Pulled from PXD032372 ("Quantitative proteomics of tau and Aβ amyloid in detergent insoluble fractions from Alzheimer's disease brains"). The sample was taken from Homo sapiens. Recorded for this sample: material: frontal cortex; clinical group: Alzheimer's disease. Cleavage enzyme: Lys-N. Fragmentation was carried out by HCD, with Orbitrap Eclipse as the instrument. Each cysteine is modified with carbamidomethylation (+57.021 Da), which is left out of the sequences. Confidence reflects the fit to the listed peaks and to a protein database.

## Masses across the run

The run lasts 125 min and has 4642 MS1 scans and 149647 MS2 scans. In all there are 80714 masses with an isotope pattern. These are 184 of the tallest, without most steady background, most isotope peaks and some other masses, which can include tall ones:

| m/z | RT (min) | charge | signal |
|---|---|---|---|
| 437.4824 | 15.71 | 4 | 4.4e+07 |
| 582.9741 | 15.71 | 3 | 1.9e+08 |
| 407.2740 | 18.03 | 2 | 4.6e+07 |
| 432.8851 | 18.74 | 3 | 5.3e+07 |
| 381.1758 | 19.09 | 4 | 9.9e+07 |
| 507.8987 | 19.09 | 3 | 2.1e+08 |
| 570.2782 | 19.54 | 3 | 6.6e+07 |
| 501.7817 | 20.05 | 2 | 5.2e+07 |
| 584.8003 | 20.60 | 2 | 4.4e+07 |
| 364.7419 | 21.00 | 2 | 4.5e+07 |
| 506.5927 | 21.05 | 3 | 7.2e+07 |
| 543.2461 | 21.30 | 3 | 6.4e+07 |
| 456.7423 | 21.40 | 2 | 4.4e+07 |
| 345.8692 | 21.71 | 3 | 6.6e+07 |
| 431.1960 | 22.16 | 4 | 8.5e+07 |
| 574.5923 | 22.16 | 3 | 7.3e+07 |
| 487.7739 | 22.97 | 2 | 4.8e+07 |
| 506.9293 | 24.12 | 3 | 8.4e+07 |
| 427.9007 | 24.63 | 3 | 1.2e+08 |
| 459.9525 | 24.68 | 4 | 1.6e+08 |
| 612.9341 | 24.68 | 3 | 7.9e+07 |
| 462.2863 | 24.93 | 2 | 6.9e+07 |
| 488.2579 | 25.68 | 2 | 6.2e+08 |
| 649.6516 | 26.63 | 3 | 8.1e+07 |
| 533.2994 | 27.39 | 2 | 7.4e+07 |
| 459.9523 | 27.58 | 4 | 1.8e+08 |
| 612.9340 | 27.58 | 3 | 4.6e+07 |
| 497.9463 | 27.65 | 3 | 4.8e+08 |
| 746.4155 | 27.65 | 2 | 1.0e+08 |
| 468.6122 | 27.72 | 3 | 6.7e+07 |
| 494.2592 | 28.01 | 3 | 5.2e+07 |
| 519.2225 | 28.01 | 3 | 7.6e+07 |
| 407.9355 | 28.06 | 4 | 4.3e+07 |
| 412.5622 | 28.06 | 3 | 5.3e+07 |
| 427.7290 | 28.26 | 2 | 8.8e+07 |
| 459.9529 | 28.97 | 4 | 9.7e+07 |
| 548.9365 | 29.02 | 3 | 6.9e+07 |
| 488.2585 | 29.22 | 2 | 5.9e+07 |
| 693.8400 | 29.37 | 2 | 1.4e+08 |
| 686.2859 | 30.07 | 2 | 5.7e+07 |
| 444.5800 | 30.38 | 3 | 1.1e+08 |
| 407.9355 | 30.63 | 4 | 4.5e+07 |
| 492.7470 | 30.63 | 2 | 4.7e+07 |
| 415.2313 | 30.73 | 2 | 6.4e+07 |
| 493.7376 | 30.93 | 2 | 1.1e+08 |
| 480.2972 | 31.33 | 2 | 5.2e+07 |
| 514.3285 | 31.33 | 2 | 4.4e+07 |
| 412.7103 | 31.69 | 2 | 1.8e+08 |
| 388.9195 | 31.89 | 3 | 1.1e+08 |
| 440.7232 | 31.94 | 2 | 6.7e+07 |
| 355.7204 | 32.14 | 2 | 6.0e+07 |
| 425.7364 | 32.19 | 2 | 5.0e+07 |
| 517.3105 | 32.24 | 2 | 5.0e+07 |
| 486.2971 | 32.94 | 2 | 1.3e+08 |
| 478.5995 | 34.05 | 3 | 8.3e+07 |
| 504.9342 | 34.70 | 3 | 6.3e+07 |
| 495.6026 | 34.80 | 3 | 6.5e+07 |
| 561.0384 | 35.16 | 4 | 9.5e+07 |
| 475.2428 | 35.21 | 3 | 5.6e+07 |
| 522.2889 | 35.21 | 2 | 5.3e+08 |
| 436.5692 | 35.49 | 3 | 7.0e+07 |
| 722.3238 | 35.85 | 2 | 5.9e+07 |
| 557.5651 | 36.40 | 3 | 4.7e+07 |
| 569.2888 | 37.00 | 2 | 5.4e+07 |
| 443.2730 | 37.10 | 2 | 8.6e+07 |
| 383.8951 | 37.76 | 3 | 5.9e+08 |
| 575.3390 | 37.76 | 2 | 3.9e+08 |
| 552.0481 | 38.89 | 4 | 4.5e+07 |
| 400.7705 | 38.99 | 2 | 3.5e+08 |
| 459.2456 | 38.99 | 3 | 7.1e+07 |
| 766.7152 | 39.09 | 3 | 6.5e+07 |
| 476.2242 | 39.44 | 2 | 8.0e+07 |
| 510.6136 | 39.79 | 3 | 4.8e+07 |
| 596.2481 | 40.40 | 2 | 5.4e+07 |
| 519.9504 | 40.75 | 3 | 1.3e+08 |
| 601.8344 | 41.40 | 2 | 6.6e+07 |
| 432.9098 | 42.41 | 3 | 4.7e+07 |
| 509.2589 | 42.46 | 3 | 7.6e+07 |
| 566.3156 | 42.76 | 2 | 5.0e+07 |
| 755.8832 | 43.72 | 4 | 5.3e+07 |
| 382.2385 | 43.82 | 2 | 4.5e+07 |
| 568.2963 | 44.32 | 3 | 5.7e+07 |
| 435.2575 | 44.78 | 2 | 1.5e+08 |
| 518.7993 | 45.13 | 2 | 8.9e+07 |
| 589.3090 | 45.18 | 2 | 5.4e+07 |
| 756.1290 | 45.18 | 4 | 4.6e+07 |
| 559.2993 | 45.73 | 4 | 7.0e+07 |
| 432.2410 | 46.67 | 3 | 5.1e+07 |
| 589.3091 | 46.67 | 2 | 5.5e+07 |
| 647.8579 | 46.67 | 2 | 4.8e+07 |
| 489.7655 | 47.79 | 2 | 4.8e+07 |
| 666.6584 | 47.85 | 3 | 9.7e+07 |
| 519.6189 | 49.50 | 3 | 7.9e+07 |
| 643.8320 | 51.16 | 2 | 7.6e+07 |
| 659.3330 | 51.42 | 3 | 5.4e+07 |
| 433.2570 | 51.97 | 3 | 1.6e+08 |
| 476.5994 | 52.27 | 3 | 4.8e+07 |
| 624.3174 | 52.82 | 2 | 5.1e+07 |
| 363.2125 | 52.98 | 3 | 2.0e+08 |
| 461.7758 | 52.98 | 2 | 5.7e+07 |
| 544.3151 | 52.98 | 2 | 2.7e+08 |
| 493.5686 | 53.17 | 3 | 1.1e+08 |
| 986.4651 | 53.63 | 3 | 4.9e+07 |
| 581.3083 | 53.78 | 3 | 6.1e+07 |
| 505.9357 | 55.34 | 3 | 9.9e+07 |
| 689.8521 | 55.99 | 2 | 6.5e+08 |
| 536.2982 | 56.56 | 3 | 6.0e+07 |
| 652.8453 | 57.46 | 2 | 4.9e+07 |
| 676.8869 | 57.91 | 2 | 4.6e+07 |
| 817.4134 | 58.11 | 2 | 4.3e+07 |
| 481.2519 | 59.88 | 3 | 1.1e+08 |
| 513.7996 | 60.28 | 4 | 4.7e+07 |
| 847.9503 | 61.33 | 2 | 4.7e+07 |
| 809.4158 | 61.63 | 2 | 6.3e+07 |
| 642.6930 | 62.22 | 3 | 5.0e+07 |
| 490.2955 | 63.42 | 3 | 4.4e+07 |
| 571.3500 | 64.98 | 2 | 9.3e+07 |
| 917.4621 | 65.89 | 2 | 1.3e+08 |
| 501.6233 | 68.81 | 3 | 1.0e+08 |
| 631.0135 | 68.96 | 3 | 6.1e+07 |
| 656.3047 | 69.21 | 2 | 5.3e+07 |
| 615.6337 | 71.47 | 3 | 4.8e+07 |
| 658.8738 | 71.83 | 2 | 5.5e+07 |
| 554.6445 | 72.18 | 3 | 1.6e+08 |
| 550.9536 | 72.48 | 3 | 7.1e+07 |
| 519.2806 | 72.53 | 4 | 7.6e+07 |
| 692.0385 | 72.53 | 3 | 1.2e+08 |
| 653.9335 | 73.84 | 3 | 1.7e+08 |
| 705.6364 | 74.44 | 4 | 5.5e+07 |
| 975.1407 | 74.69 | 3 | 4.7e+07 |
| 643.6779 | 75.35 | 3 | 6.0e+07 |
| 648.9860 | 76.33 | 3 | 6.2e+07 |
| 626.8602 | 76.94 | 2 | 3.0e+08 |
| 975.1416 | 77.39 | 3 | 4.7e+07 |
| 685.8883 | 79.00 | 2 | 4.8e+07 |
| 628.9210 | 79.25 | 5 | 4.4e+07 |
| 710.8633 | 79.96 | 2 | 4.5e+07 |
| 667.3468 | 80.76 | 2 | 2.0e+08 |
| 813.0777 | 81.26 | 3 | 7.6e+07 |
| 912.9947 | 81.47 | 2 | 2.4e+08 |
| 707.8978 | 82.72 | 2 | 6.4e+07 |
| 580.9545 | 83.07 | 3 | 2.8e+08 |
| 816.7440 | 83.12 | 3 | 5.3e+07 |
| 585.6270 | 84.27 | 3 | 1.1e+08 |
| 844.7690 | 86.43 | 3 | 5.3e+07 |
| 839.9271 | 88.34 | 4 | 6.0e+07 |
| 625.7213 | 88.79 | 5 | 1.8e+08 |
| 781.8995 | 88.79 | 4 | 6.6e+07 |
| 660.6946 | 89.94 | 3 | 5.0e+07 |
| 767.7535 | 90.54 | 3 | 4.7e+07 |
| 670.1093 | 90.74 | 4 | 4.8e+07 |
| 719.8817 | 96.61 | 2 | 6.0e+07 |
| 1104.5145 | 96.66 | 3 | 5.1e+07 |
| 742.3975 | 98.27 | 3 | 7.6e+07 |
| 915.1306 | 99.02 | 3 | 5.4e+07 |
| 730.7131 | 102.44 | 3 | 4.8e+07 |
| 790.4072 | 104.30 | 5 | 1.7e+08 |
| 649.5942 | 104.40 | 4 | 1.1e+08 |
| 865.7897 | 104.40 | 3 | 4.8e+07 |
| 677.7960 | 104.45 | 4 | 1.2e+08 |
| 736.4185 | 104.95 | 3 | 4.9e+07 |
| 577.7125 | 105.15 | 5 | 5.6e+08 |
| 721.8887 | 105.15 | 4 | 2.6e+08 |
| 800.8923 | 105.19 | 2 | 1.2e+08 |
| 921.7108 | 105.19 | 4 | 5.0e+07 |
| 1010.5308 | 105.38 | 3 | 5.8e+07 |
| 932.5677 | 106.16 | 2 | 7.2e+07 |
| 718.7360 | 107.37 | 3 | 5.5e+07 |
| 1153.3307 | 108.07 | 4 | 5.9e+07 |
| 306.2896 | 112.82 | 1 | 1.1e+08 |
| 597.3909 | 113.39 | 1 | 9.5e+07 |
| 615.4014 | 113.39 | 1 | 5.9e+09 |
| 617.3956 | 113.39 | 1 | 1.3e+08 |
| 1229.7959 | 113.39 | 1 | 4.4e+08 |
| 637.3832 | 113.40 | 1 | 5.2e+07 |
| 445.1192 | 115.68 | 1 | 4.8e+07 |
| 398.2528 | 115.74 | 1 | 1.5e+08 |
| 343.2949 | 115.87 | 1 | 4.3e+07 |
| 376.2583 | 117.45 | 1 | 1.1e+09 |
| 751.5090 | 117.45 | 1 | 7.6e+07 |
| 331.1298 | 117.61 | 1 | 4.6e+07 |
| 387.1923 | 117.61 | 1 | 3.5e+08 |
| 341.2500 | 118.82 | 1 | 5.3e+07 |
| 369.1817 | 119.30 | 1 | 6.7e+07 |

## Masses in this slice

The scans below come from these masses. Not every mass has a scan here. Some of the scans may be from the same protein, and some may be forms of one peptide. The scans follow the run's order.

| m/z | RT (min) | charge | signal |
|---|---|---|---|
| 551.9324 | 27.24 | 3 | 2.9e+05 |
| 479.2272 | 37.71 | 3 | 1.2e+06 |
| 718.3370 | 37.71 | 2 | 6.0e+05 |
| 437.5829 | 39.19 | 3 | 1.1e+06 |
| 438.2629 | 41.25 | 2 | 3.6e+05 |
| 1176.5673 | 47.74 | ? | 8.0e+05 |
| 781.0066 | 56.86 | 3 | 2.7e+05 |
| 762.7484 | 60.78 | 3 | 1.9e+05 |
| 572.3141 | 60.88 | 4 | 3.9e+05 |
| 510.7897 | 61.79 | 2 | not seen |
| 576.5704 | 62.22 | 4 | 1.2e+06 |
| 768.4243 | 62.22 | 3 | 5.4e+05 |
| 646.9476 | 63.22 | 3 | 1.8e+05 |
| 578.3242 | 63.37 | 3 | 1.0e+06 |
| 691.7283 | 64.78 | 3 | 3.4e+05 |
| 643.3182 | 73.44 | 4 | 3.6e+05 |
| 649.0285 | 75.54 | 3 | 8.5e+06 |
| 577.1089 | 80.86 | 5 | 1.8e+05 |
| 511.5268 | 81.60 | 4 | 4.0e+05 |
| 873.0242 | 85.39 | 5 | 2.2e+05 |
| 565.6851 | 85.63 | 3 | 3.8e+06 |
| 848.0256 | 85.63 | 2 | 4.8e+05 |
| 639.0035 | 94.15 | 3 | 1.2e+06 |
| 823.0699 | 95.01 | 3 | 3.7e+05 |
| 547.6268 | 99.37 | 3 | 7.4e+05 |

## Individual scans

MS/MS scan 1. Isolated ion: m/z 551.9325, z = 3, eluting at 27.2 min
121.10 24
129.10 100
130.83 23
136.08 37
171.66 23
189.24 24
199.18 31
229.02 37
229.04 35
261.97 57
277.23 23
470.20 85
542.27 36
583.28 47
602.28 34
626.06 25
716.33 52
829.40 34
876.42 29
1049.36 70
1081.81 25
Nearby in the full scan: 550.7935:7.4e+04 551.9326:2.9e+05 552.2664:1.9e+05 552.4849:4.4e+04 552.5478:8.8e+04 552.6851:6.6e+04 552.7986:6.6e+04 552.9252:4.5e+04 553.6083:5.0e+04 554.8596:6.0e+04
Assignments: 470.20 [y4], 583.28 [y5 +I], 602.28 [b5], 716.33 [b6 +N], 829.40 [b7 +L]
Best match: KTENENLNQIGHQE (prob. 0.90)

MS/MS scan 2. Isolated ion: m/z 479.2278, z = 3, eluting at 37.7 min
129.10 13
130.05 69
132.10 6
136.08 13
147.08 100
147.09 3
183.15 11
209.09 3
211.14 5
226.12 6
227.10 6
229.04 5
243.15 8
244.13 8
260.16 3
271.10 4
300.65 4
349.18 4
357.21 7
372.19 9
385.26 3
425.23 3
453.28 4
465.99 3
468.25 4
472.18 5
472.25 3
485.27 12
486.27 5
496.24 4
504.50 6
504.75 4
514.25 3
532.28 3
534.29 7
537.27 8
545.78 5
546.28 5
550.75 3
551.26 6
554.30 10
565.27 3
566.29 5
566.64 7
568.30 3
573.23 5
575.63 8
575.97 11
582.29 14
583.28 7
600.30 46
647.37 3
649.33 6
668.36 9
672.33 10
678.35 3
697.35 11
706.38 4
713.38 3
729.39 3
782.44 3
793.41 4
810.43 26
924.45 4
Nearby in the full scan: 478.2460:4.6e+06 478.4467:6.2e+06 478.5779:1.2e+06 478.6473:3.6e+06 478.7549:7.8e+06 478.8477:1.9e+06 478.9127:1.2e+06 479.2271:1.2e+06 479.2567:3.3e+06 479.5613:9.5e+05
Assignments: 271.10 [y2 +HD], 472.18 [y5 +GGS], 573.23 [y6 +T], 534.29 [b4], 647.37 [b5 +I], 583.28 [b11++], 136.08 [imm Y]
Best match: KYELISETGGSHD (prob. 0.90)

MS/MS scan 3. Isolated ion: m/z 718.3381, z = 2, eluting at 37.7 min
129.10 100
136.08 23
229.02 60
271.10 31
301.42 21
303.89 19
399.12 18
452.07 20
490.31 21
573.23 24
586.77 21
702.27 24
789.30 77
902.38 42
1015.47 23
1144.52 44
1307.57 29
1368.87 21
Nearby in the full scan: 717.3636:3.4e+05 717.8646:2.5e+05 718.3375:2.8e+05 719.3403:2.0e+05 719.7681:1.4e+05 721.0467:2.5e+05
Assignments: 271.10 [y2 +HD], 573.23 [y6], 702.27 [y7 +E], 789.30 [y8 +S], 902.38 [y9 +I], 1015.47 [y10 +L], 1144.52 [y11 +E], 1307.57 [y12 +Y], 136.08 [imm Y]
Best match: KYELISETGGSHD (prob. 0.99)

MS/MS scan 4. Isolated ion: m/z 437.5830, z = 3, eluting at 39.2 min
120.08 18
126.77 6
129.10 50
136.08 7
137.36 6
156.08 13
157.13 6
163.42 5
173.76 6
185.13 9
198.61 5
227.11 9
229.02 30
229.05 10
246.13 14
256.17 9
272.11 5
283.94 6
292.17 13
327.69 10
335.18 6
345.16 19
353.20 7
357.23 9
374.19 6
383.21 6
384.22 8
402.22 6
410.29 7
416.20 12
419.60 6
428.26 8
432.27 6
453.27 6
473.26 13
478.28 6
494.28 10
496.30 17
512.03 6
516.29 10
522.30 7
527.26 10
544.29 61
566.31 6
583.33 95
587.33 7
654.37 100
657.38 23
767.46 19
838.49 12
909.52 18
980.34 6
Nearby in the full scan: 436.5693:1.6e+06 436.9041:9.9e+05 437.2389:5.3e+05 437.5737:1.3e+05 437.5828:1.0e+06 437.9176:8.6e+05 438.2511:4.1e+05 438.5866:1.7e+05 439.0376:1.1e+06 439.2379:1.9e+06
Assignments: 227.11 [y2 +HA], 383.21 [y3 +R], 496.30 [y4 +L], 583.33 [y5 +S], 292.17 [y5++], 654.37 [y6 +A], 327.69 [y6++], 767.46 [y7 +L], 384.22 [y7++], 838.49 [y8 +A], 909.52 [y9 +A], 402.22 [b3 +KCL], 473.26 [b4 +A], 544.29 [b5 +A], 657.38 [b6 +L], 566.31 [y5-NH3], 272.11 [b2-NH3], 527.26 [b5-NH3], 516.29 [a5], 157.13 [int LA-CO], 185.13 [int LA], 256.17 [int LAA], 345.16 [int CLA], 416.20 [int CLAA], 428.26 [int ASLR], 494.28 [int SLRH]
Best match: KCLAALASLRHA (prob. 0.99)

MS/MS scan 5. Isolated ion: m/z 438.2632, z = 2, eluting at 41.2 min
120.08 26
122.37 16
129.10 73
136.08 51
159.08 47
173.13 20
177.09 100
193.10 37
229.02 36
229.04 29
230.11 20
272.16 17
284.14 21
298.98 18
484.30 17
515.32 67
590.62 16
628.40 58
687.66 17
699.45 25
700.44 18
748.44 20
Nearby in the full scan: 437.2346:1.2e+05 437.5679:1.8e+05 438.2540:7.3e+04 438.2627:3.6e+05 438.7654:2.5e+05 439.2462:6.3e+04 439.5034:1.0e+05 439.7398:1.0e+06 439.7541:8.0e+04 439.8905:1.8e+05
Assignments: 177.09 [y2 +SA], 515.32 [b5], 628.40 [b6 +I], 699.45 [b7 +A], 159.08 [y2-H2O], 230.11 [y3-H2O]
Best match: KSLSVIASA (prob. 0.85); else none of these (prob. 0.15)

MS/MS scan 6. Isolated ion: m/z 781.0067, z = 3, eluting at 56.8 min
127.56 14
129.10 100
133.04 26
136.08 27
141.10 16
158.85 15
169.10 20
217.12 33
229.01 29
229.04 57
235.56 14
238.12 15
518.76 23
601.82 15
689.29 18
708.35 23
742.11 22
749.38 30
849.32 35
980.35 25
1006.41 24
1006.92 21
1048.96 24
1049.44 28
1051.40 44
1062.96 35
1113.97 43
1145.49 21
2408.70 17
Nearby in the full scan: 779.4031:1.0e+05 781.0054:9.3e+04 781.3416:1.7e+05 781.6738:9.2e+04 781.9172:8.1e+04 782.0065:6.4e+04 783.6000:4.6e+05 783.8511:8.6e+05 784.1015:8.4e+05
Assignments: 217.12 [y2 +TP], 689.29 [b6], 849.32 [b7 +C], 980.35 [b8 +M], 1051.40 [b9 +A], 1006.41 [b18++], 1062.96 [b19++ +L], 169.10 [b2-NH3], 133.04 [imm C(cam)]
Best match: KGDCVECMACSDNTVRAGLTP (prob. 0.90)

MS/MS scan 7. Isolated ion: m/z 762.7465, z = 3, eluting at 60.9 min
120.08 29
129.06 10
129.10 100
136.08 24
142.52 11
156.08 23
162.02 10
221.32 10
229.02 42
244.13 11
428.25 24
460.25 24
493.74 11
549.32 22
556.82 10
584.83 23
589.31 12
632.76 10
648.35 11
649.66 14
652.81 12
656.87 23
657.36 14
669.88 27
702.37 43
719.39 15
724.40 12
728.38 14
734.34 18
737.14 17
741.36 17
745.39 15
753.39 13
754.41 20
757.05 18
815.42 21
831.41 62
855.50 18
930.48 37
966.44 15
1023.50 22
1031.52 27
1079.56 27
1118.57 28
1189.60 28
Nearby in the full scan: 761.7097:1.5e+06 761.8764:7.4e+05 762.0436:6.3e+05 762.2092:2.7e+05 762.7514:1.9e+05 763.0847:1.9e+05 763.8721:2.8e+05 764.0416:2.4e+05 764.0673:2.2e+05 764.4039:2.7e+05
Assignments: 460.25 [y4], 702.37 [y6 +IE], 831.41 [y7 +E], 930.48 [y8 +V], 1031.52 [y9 +T], 1118.57 [y10 +S], 1189.60 [y11 +A], 1079.56 [y19++], 855.50 [b7], 428.25 [b7++], 549.32 [b9++ +IE], 584.83 [b10++ +A], 669.88 [b12-H2O++], 719.39 [b13-H2O++]
Best match: KIERTVQIEASTVEIEERGV (prob. 0.90)

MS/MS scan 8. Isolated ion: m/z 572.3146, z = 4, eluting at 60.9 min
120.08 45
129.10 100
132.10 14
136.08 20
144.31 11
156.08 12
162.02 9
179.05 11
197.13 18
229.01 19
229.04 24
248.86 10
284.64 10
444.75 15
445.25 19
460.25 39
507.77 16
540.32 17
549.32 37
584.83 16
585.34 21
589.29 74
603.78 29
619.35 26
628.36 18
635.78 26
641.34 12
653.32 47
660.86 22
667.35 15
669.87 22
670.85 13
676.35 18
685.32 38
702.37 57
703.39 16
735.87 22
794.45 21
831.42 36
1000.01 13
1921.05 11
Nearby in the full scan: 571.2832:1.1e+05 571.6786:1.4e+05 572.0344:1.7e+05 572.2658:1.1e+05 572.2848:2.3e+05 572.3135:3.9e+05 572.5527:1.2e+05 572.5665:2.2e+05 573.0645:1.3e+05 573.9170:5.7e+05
The same neutral mass as scan 7, at another charge and at about the same time. The peaks in common include scan 7's b9++, b10++, y4, y6 and y7.
Assignments: 460.25 [y4], 589.29 [y5 +E], 702.37 [y6 +I], 831.42 [y7 +E], 549.32 [b9++], 584.83 [b10++ +A], 628.36 [b11++ +S], 540.32 [b9-H2O++], 619.35 [b11-H2O++], 669.87 [b12-H2O++], 585.34 [b10++ isotope]
Best match: KIERTVQIEASTVEIEERGV (prob. 0.90)

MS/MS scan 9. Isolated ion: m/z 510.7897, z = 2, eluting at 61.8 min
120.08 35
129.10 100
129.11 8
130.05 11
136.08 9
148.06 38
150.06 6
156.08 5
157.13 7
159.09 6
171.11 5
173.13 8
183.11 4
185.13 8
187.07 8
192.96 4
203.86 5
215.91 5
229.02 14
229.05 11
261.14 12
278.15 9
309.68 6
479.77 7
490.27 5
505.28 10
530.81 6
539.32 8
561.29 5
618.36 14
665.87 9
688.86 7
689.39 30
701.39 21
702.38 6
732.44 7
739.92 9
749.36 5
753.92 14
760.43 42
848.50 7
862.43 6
Assignments: 148.06 [y1 +E], 261.14 [y2 +L], 505.28 [b5], 618.36 [b6 +L], 309.68 [b6++], 689.39 [b7 +A], 760.43 [b8 +A], 130.05 [y1-H2O], 183.11 [b2-NH3], 732.44 [a8], 136.08 [imm Y]
Best match: KAYAALAALE (prob. 0.99)

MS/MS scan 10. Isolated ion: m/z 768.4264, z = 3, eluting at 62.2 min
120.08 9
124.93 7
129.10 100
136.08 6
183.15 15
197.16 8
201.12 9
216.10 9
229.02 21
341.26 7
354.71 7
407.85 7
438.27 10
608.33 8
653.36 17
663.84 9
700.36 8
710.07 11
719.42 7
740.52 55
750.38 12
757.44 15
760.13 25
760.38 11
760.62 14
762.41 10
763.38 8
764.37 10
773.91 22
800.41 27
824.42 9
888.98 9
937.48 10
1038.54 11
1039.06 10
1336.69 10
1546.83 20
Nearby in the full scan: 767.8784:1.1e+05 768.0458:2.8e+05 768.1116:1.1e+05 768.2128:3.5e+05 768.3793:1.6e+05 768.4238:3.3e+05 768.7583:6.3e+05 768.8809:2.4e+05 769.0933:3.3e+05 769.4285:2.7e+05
Assignments: 800.41 [y7], 937.48 [y8 +H], 1336.69 [y12], 1546.83 [y14 +PL], 773.91 [y14++], 824.42 [y15++ +T], 1038.54 [y19++], 341.26 [b3 +KVL], 757.44 [b7], 762.41 [prec-H2O+++], 653.36 [int PNKELA]
Best match: KVLSVETPLSIQAHPNKELAE (prob. 0.90)

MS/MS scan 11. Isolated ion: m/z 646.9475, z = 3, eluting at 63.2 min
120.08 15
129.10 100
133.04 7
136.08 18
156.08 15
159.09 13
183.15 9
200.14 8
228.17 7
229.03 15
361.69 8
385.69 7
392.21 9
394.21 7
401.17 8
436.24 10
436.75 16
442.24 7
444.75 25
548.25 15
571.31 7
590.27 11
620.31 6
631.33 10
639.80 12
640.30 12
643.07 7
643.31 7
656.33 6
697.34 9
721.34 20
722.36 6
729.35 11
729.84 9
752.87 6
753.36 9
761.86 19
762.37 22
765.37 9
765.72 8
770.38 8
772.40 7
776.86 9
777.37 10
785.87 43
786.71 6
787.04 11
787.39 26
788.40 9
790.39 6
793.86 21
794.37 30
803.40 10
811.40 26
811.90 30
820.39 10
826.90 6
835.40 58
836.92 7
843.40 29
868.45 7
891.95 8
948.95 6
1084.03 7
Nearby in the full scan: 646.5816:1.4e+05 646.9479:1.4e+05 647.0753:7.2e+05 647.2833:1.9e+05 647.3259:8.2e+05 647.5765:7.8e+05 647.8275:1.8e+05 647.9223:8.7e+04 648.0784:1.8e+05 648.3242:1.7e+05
Assignments: 156.08 [y1 +H], 401.17 [y4 +SGT], 548.25 [y5 +F], 228.17 [b2 +KV], 571.31 [b5 +DID], 120.08 [imm F], 133.04 [imm C(cam)], 159.09 [imm W]
Best match: KVDIDQCSSDGWFSGTH (prob. 0.90)

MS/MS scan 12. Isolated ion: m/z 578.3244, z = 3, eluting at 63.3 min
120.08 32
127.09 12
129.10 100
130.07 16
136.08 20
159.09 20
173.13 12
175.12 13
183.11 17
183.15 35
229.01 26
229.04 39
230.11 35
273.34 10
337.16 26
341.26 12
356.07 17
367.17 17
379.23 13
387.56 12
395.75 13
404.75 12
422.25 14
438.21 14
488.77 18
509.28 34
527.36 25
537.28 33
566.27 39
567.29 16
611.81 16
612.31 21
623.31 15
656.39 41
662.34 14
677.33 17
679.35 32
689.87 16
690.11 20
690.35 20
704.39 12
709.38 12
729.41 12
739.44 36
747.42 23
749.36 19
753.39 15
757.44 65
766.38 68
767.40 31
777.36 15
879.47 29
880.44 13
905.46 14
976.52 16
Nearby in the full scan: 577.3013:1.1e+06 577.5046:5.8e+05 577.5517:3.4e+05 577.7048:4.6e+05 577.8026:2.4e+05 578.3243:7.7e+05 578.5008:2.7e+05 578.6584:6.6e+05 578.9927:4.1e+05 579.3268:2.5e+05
Compared with scan 10, the neutral mass is about 570.31 Da lighter. Shared peaks include that scan's b3 and b7. Moved by the same mass, divided by the ion's charge: scan 10's y7 to 230.11 (y2 here), y8 to 367.17 (y3 here), y12 to 766.38 (y7 here), y14 to 976.52 (y9 here), y14++ to 488.77 (y9++ here).
Assignments: 230.11 [y2 +PN], 367.17 [y3 +H], 438.21 [y4 +A], 566.27 [y5 +Q], 679.35 [y6 +I], 766.38 [y7 +S], 879.47 [y8 +L], 976.52 [y9 +P], 488.77 [y9++], 753.39 [y14++], 341.26 [b3 +KVL], 527.36 [b5 +SV], 656.39 [b6 +E], 757.44 [b7 +T], 379.23 [b7++], 749.36 [y7-NH3], 739.44 [b7-H2O], 337.16 [int QAH]
Best match: KVLSVETPLSIQAHPN (prob. 0.99)

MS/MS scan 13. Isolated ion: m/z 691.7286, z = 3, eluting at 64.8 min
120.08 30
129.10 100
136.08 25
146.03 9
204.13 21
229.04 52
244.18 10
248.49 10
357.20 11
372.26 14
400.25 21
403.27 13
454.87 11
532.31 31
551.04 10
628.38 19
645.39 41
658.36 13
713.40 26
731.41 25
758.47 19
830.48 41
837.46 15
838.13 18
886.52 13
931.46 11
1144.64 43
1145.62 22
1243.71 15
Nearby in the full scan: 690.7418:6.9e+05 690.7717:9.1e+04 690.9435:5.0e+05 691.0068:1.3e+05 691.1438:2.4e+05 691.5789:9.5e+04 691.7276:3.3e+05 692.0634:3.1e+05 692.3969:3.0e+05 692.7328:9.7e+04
Assignments: 204.13 [y2 +GK], 403.27 [y4 +AK], 532.31 [y5 +E], 645.39 [y6 +I], 758.47 [y7 +L], 1144.64 [y11], 1243.71 [y12 +V], 837.46 [y16++], 400.25 [b4], 731.41 [b7 +PFS], 830.48 [b8 +V], 658.36 [b13++], 129.10 [y1-H2O], 713.40 [b7-H2O], 357.20 [b7-H2O++], 120.08 [imm F]
Best match: KASIPFSVVGSNQLIEAKGK (prob. 0.90)

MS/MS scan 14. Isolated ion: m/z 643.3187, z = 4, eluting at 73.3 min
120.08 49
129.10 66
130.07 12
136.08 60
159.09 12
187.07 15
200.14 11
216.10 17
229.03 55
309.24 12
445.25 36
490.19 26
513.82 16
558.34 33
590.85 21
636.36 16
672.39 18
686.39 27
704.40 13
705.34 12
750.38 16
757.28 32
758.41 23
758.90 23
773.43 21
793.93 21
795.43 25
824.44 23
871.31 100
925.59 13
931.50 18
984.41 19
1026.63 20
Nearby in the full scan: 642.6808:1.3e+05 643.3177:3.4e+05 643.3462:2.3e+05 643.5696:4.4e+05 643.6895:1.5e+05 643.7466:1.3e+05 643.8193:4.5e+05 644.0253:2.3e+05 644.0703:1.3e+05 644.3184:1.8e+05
Assignments: 757.28 [y5], 871.31 [y6 +N], 984.41 [y7 +I], 925.59 [b8], 1026.63 [b9 +T], 513.82 [b9++], 590.85 [b11++ +PG], 672.39 [b12++ +Y], 758.41 [b14++ +GD], 793.93 [b15++ +A], 187.07 [int DA], 490.19 [int PGYGD], 120.08 [imm F], 136.08 [imm Y]
Best match: KLRLTVVDTPGYGDAINCRDCF (prob. 0.90)

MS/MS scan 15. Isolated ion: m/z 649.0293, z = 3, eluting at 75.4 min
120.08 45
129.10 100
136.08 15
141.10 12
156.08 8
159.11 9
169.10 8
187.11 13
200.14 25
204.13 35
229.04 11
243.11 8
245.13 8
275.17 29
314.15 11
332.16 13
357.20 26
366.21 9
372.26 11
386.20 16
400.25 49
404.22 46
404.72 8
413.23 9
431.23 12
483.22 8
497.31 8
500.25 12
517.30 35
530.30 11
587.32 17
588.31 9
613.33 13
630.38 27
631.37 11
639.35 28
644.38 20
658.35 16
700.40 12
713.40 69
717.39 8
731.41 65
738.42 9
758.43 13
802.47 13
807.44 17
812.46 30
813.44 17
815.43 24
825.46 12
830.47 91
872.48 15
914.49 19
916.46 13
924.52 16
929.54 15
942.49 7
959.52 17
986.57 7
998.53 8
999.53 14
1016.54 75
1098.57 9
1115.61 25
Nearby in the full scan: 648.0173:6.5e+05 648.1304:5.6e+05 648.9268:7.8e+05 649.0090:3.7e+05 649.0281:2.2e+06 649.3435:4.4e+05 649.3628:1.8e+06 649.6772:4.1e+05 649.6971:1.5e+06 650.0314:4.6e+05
Against scan 13, this peptide measures about 128.10 Da lighter. The peaks in common include scan 13's b4, b7, b8 and b13++. Moved by the same mass: scan 13's y4 to 275.17 (y3 here), y5 to 404.22 (y4 here), y6 to 517.30 (y5 here), y7 to 630.38 (y6 here), y11 to 1016.54 (y10 here).
Assignments: 204.13 [y2 +KG], 275.17 [y3 +A], 404.22 [y4 +E], 517.30 [y5 +I], 630.38 [y6 +L], 758.43 [y7 +Q], 872.48 [y8 +N], 959.52 [y9 +S], 1016.54 [y10 +G], 1115.61 [y11 +V], 200.14 [b2 +KA], 400.25 [b4 +SI], 497.31 [b5 +P], 644.38 [b6 +F], 731.41 [b7 +S], 366.21 [b7++], 830.47 [b8 +V], 929.54 [b9 +V], 986.57 [b10 +G], 658.35 [b13++ +SNQ], 187.11 [y2-NH3], 386.20 [y4-H2O], 942.49 [y9-NH3], 998.53 [y10-H2O], 1098.57 [y11-NH3], 713.40 [b7-H2O], 357.20 [b7-H2O++], 812.46 [b8-H2O], 813.44 [b8-NH3], 372.26 [a4], 243.11 [int NQ], 245.13 [int PF], 314.15 [int PFS-H2O], 332.16 [int PFS], 431.23 [int PFSV], 530.30 [int PFSVV], 587.32 [int PFSVVG], 120.08 [imm F]
Best match: KASIPFSVVGSNQLIEAKG (prob. 0.99)

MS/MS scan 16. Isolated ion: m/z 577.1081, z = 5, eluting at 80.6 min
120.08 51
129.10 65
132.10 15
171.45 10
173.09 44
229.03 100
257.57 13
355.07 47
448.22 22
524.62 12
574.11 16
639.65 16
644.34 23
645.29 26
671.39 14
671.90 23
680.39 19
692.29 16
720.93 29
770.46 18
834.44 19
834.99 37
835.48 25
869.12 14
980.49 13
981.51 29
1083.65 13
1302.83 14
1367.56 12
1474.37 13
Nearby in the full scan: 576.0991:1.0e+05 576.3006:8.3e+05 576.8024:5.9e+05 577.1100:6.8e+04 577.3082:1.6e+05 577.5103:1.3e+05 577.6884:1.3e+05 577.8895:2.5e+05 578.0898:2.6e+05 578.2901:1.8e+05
Assignments: 132.10 [y1 +L], 645.29 [y5], 129.10 [b2++ +KK], 671.39 [b11++], 720.93 [b12++ +V], 770.46 [b13++ +V], 834.99 [b14++ +E], 120.08 [imm F]
Best match: KKVRGRLYPWGVVEVENPEHNDFL (prob. 0.90)

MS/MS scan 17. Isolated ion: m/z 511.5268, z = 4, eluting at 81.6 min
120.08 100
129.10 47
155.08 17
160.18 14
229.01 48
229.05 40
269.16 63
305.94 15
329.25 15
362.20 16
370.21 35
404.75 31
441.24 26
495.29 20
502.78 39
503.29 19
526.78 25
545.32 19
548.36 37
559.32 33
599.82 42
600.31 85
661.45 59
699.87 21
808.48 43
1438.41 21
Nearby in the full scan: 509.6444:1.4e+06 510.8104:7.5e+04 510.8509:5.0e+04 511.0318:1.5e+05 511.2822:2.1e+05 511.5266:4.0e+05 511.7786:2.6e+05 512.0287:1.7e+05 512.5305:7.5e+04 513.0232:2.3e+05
Assignments: 269.16 [y2 +HL], 370.21 [y3 +T], 441.24 [y4 +A], 129.10 [b2++ +KK], 502.78 [b8++], 559.32 [b9++ +L], 120.08 [imm F]
Best match: KKVPEFQFLIGDEAATHL (prob. 0.90)

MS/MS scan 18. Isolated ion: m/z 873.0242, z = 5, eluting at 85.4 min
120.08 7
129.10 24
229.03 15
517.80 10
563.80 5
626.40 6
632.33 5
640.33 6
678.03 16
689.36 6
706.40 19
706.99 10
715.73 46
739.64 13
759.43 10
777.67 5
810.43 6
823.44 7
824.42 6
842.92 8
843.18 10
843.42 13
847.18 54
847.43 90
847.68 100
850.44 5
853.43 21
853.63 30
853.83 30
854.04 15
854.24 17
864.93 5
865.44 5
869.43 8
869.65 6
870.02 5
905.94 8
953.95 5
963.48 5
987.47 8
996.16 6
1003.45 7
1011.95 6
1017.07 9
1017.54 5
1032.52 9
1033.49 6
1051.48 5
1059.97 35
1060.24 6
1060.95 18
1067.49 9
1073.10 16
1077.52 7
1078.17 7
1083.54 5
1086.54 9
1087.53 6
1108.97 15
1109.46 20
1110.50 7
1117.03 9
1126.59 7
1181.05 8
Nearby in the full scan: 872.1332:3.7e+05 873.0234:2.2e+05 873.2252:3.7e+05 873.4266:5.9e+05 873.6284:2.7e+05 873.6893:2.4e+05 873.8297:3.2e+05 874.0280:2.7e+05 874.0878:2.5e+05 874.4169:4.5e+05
Assignments: 759.43 [y6], 517.80 [y8++ +FK], 1108.97 [y18++], 739.64 [y18+++], 1033.49 [y25+++], 626.40 [b5], 563.80 [b9++], 632.33 [b10++ +H], 689.36 [b11++ +N], 678.03 [b16+++], 1073.10 [b17++ +L], 715.73 [b17+++], 953.95 [y16-H3PO4++], 1059.97 [y18-H3PO4++], 853.43 [prec-H3PO4^5], 869.43 [prec-H2O^5], 120.08 [imm F], 853.63 [prec-H3PO4^5 isotope], 853.83 [prec-H3PO4^5 2nd isotope], 854.04 [prec-H3PO4^5 3rd isotope]
Best match: KRILDEIEEHNIKIYHLPDAES(+79.97)DEDEDFKEQTRLL (prob. 0.75); else none of these (prob. 0.25)

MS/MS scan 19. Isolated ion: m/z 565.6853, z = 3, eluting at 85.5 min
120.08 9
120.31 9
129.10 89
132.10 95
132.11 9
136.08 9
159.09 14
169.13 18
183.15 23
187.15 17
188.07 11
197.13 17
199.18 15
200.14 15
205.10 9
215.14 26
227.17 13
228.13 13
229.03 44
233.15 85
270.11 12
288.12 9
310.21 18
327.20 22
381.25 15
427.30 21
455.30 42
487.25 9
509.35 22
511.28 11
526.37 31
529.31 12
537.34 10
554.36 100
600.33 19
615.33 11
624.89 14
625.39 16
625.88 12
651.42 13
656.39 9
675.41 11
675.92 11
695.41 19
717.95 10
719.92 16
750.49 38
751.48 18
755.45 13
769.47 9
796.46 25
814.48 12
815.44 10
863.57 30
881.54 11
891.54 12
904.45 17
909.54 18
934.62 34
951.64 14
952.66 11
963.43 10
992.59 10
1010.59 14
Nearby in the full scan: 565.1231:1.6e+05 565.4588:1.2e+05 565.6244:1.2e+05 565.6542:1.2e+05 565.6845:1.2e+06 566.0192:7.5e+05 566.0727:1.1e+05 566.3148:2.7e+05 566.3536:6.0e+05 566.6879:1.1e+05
Assignments: 132.10 [y1 +L], 233.15 [y2 +T], 455.30 [b4], 554.36 [b5 +V], 651.42 [b6 +P], 750.49 [b7 +V], 863.57 [b8 +I], 934.62 [b9 +A], 624.89 [b12++ +KAD], 675.41 [b13++ +T], 215.14 [y2-H2O], 537.34 [b5-NH3], 427.30 [a4], 526.37 [a5], 270.11 [int ADT-H2O], 288.12 [int ADT], 310.21 [int IVP], 327.20 [int VNI], 381.25 [int PVIA], 509.35 [int PVIAK], 625.39 [b12++ isotope]
Best match: KVNIVPVIAKADTLTL (prob. 0.99)

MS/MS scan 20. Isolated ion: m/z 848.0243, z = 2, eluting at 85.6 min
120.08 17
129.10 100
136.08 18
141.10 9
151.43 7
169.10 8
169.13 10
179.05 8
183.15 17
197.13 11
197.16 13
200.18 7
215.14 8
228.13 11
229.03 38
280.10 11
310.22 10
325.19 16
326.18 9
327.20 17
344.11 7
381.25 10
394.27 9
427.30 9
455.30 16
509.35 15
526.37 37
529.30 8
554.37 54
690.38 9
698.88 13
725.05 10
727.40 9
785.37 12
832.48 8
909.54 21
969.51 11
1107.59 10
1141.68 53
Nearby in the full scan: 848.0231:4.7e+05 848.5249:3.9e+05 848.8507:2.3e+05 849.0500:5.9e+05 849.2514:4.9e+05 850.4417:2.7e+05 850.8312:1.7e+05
Assignments: 832.48 [y8], 1141.68 [y11 +PVI], 455.30 [b4], 554.37 [b5 +V], 215.14 [y2-H2O], 325.19 [b3-NH3], 200.18 [a2], 427.30 [a4], 310.22 [int IVP], 327.20 [int VNI], 381.25 [int PVIA], 509.35 [int PVIAK]
Best match: KVNIVPVIAKADTLTL (prob. 0.60); else none of these (prob. 0.40)

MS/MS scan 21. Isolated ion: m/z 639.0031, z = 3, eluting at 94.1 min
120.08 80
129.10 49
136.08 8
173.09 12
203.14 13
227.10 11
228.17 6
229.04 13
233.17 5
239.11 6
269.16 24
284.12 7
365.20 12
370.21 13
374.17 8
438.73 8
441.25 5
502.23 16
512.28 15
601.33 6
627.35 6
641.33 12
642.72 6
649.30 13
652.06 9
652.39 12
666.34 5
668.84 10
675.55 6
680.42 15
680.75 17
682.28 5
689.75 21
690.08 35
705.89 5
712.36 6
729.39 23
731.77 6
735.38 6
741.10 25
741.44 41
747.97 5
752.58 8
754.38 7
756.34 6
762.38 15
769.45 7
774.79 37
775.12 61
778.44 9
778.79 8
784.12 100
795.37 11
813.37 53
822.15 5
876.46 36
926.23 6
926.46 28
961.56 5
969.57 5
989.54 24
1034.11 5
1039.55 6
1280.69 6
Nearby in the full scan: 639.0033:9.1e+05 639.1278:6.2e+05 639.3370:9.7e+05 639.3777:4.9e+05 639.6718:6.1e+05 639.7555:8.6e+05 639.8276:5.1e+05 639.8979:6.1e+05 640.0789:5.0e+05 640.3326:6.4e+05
Against scan 17, the neutral mass is about 128.09 Da lighter. The peaks in common include scan 17's y2, y3 and y4. Shifted by that mass, divided by the ion's charge: that scan's b8++ to 438.73 (b7++ here).
Assignments: 269.16 [y2 +HL], 370.21 [y3 +T], 441.25 [y4 +A], 512.28 [y5 +A], 641.33 [y6 +E], 756.34 [y7 +D], 813.37 [y8 +G], 926.46 [y9 +I], 1039.55 [y10 +L], 228.17 [b2 +KV], 601.33 [b5 +PEF], 729.39 [b6 +Q], 365.20 [b6++], 876.46 [b7 +F], 438.73 [b7++], 989.54 [b8 +L], 795.37 [y8-H2O], 712.36 [b6-NH3], 374.17 [int PEF], 502.23 [int PEFQ], 649.30 [int PEFQF], 762.38 [int PEFQFL], 120.08 [imm F]
Best match: KVPEFQFLIGDEAATHL (prob. 0.99)

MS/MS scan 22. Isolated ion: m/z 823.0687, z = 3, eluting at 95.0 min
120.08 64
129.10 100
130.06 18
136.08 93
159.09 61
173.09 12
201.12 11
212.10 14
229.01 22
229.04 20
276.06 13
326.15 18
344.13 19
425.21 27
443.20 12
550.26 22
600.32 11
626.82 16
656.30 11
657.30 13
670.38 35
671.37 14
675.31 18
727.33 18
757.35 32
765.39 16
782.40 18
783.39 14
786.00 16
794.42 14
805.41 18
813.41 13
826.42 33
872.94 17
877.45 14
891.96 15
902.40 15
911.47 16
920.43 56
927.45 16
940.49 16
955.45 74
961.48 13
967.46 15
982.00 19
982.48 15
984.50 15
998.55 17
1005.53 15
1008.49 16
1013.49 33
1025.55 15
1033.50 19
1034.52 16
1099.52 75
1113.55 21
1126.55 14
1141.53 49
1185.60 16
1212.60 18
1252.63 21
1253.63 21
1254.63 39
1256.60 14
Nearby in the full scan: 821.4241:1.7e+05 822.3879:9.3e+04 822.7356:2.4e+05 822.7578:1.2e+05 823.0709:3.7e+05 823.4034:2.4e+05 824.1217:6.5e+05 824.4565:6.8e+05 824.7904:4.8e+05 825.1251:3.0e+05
Assignments: 656.30 [y6], 757.35 [y7 +T], 1033.50 [y9 +LY], 670.38 [b6], 1013.49 [b9 +PMD], 902.40 [y8-H2O], 1252.63 [b12-H2O], 626.82 [b12-H2O++], 344.13 [int PMD], 443.20 [int VPMD], 136.08 [imm Y], 657.30 [y6 isotope], 1253.63 [b12-H2O isotope]
Best match: KLAEEVPMDVASYLYTGDSHQL via the M+1 peak (prob. 0.90)

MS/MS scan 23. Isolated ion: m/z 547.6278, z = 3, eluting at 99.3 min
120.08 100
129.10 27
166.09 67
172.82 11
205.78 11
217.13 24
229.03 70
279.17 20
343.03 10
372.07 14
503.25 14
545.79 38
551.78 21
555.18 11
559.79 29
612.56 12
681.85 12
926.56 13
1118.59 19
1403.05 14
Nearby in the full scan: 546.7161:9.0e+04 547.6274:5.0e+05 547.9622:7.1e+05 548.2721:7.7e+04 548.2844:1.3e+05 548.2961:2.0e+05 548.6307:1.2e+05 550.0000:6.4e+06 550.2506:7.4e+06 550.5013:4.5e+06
Assignments: 166.09 [y1 +F], 279.17 [y2 +L], 503.25 [b9++], 1118.59 [b10 +L], 559.79 [b10++], 681.85 [b12++ +PF], 120.08 [imm F]
Best match: KVKDTFN(+0.98)GNLPFLF (prob. 0.70); else KVKDTFNGN(+0.98)LPFLF (prob. 0.10); else none of these (prob. 0.20)
The peaks do not settle the modification site.

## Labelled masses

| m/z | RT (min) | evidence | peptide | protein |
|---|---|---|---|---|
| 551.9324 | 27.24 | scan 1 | KTENENLNQIGHQE | GPR158 |
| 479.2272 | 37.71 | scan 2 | KYELISETGGSHD | ILF3 (or a close relative) |
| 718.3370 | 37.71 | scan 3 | KYELISETGGSHD | ILF3 (or a close relative) |
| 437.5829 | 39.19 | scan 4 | KCLAALASLRHA | ILF3 |
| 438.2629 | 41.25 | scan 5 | KSLSVIASA | GPR158 |
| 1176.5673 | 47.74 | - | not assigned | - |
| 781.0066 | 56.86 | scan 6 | KGDCVECMACSDNTVRAGLTP | MPI |
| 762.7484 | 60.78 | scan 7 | KIERTVQIEASTVEIEERGV | SEPTIN2 |
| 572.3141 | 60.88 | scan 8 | KIERTVQIEASTVEIEERGV | SEPTIN2 |
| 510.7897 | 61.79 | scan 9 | KAYAALAALE | ILF3 |
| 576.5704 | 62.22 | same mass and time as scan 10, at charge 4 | KVLSVETPLSIQAHPNKELAE | MPI |
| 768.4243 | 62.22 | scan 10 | KVLSVETPLSIQAHPNKELAE | MPI |
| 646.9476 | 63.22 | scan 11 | KVDIDQCSSDGWFSGTH | GPR158 |
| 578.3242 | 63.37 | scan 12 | KVLSVETPLSIQAHPN | MPI |
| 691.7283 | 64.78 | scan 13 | KASIPFSVVGSNQLIEAKGK | SEPTIN2 |
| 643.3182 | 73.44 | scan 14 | KLRLTVVDTPGYGDAINCRDCF | SEPTIN2 |
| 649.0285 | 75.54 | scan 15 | KASIPFSVVGSNQLIEAKG | SEPTIN2 |
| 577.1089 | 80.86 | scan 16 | KKVRGRLYPWGVVEVENPEHNDFL | SEPTIN2 |
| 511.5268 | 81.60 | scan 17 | KKVPEFQFLIGDEAATHL | MPI |
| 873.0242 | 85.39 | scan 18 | KRILDEIEEHNIKIYHLPDAES(+79.97)DEDEDFKEQTRLL (uncertain) | SEPTIN2, if the peptide is right |
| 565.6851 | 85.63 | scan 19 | KVNIVPVIAKADTLTL | SEPTIN2 |
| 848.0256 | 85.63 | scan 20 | KVNIVPVIAKADTLTL (uncertain) | SEPTIN2, if the peptide is right |
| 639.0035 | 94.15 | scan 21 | KVPEFQFLIGDEAATHL | MPI |
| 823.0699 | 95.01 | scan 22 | KLAEEVPMDVASYLYTGDSHQL via the M+1 peak | GPR158 |
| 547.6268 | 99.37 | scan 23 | KVKDTFN(+0.98)GNLPFLF (uncertain) | MPI, if the peptide is right |

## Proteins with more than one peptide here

- Scans 1, 5, 11 and 22: 4 peptides of Metabotropic glycine receptor (GPR158, Q5T848). These scans cover residues 73-94, 312-328, 901-909 and 1128-1141 of its 1215 residues.
- Scans 2, 3, 4 and 9: 3 peptides of Interleukin enhancer-binding factor 3 (ILF3, Q12906). These scans cover residues 202-213, 540-552 and 577-586 of its 894 residues. 1 of the peptides could also come from a close relative.
- Scans 6, 10, 12, 17 and 21: 5 peptides of Mannose-6-phosphate isomerase (MPI, P34949). These scans cover residues 99-119, 162-179 and 280-300 of its 423 residues. Scan 23 may belong here too.
- Scans 7, 8, 13, 14, 15, 16 and 19: 6 peptides of Septin-2 (SEPTIN2, Q15019). These scans cover residues 74-115, 174-189 and 232-274 of its 361 residues. Scans 18 and 20 may belong here too.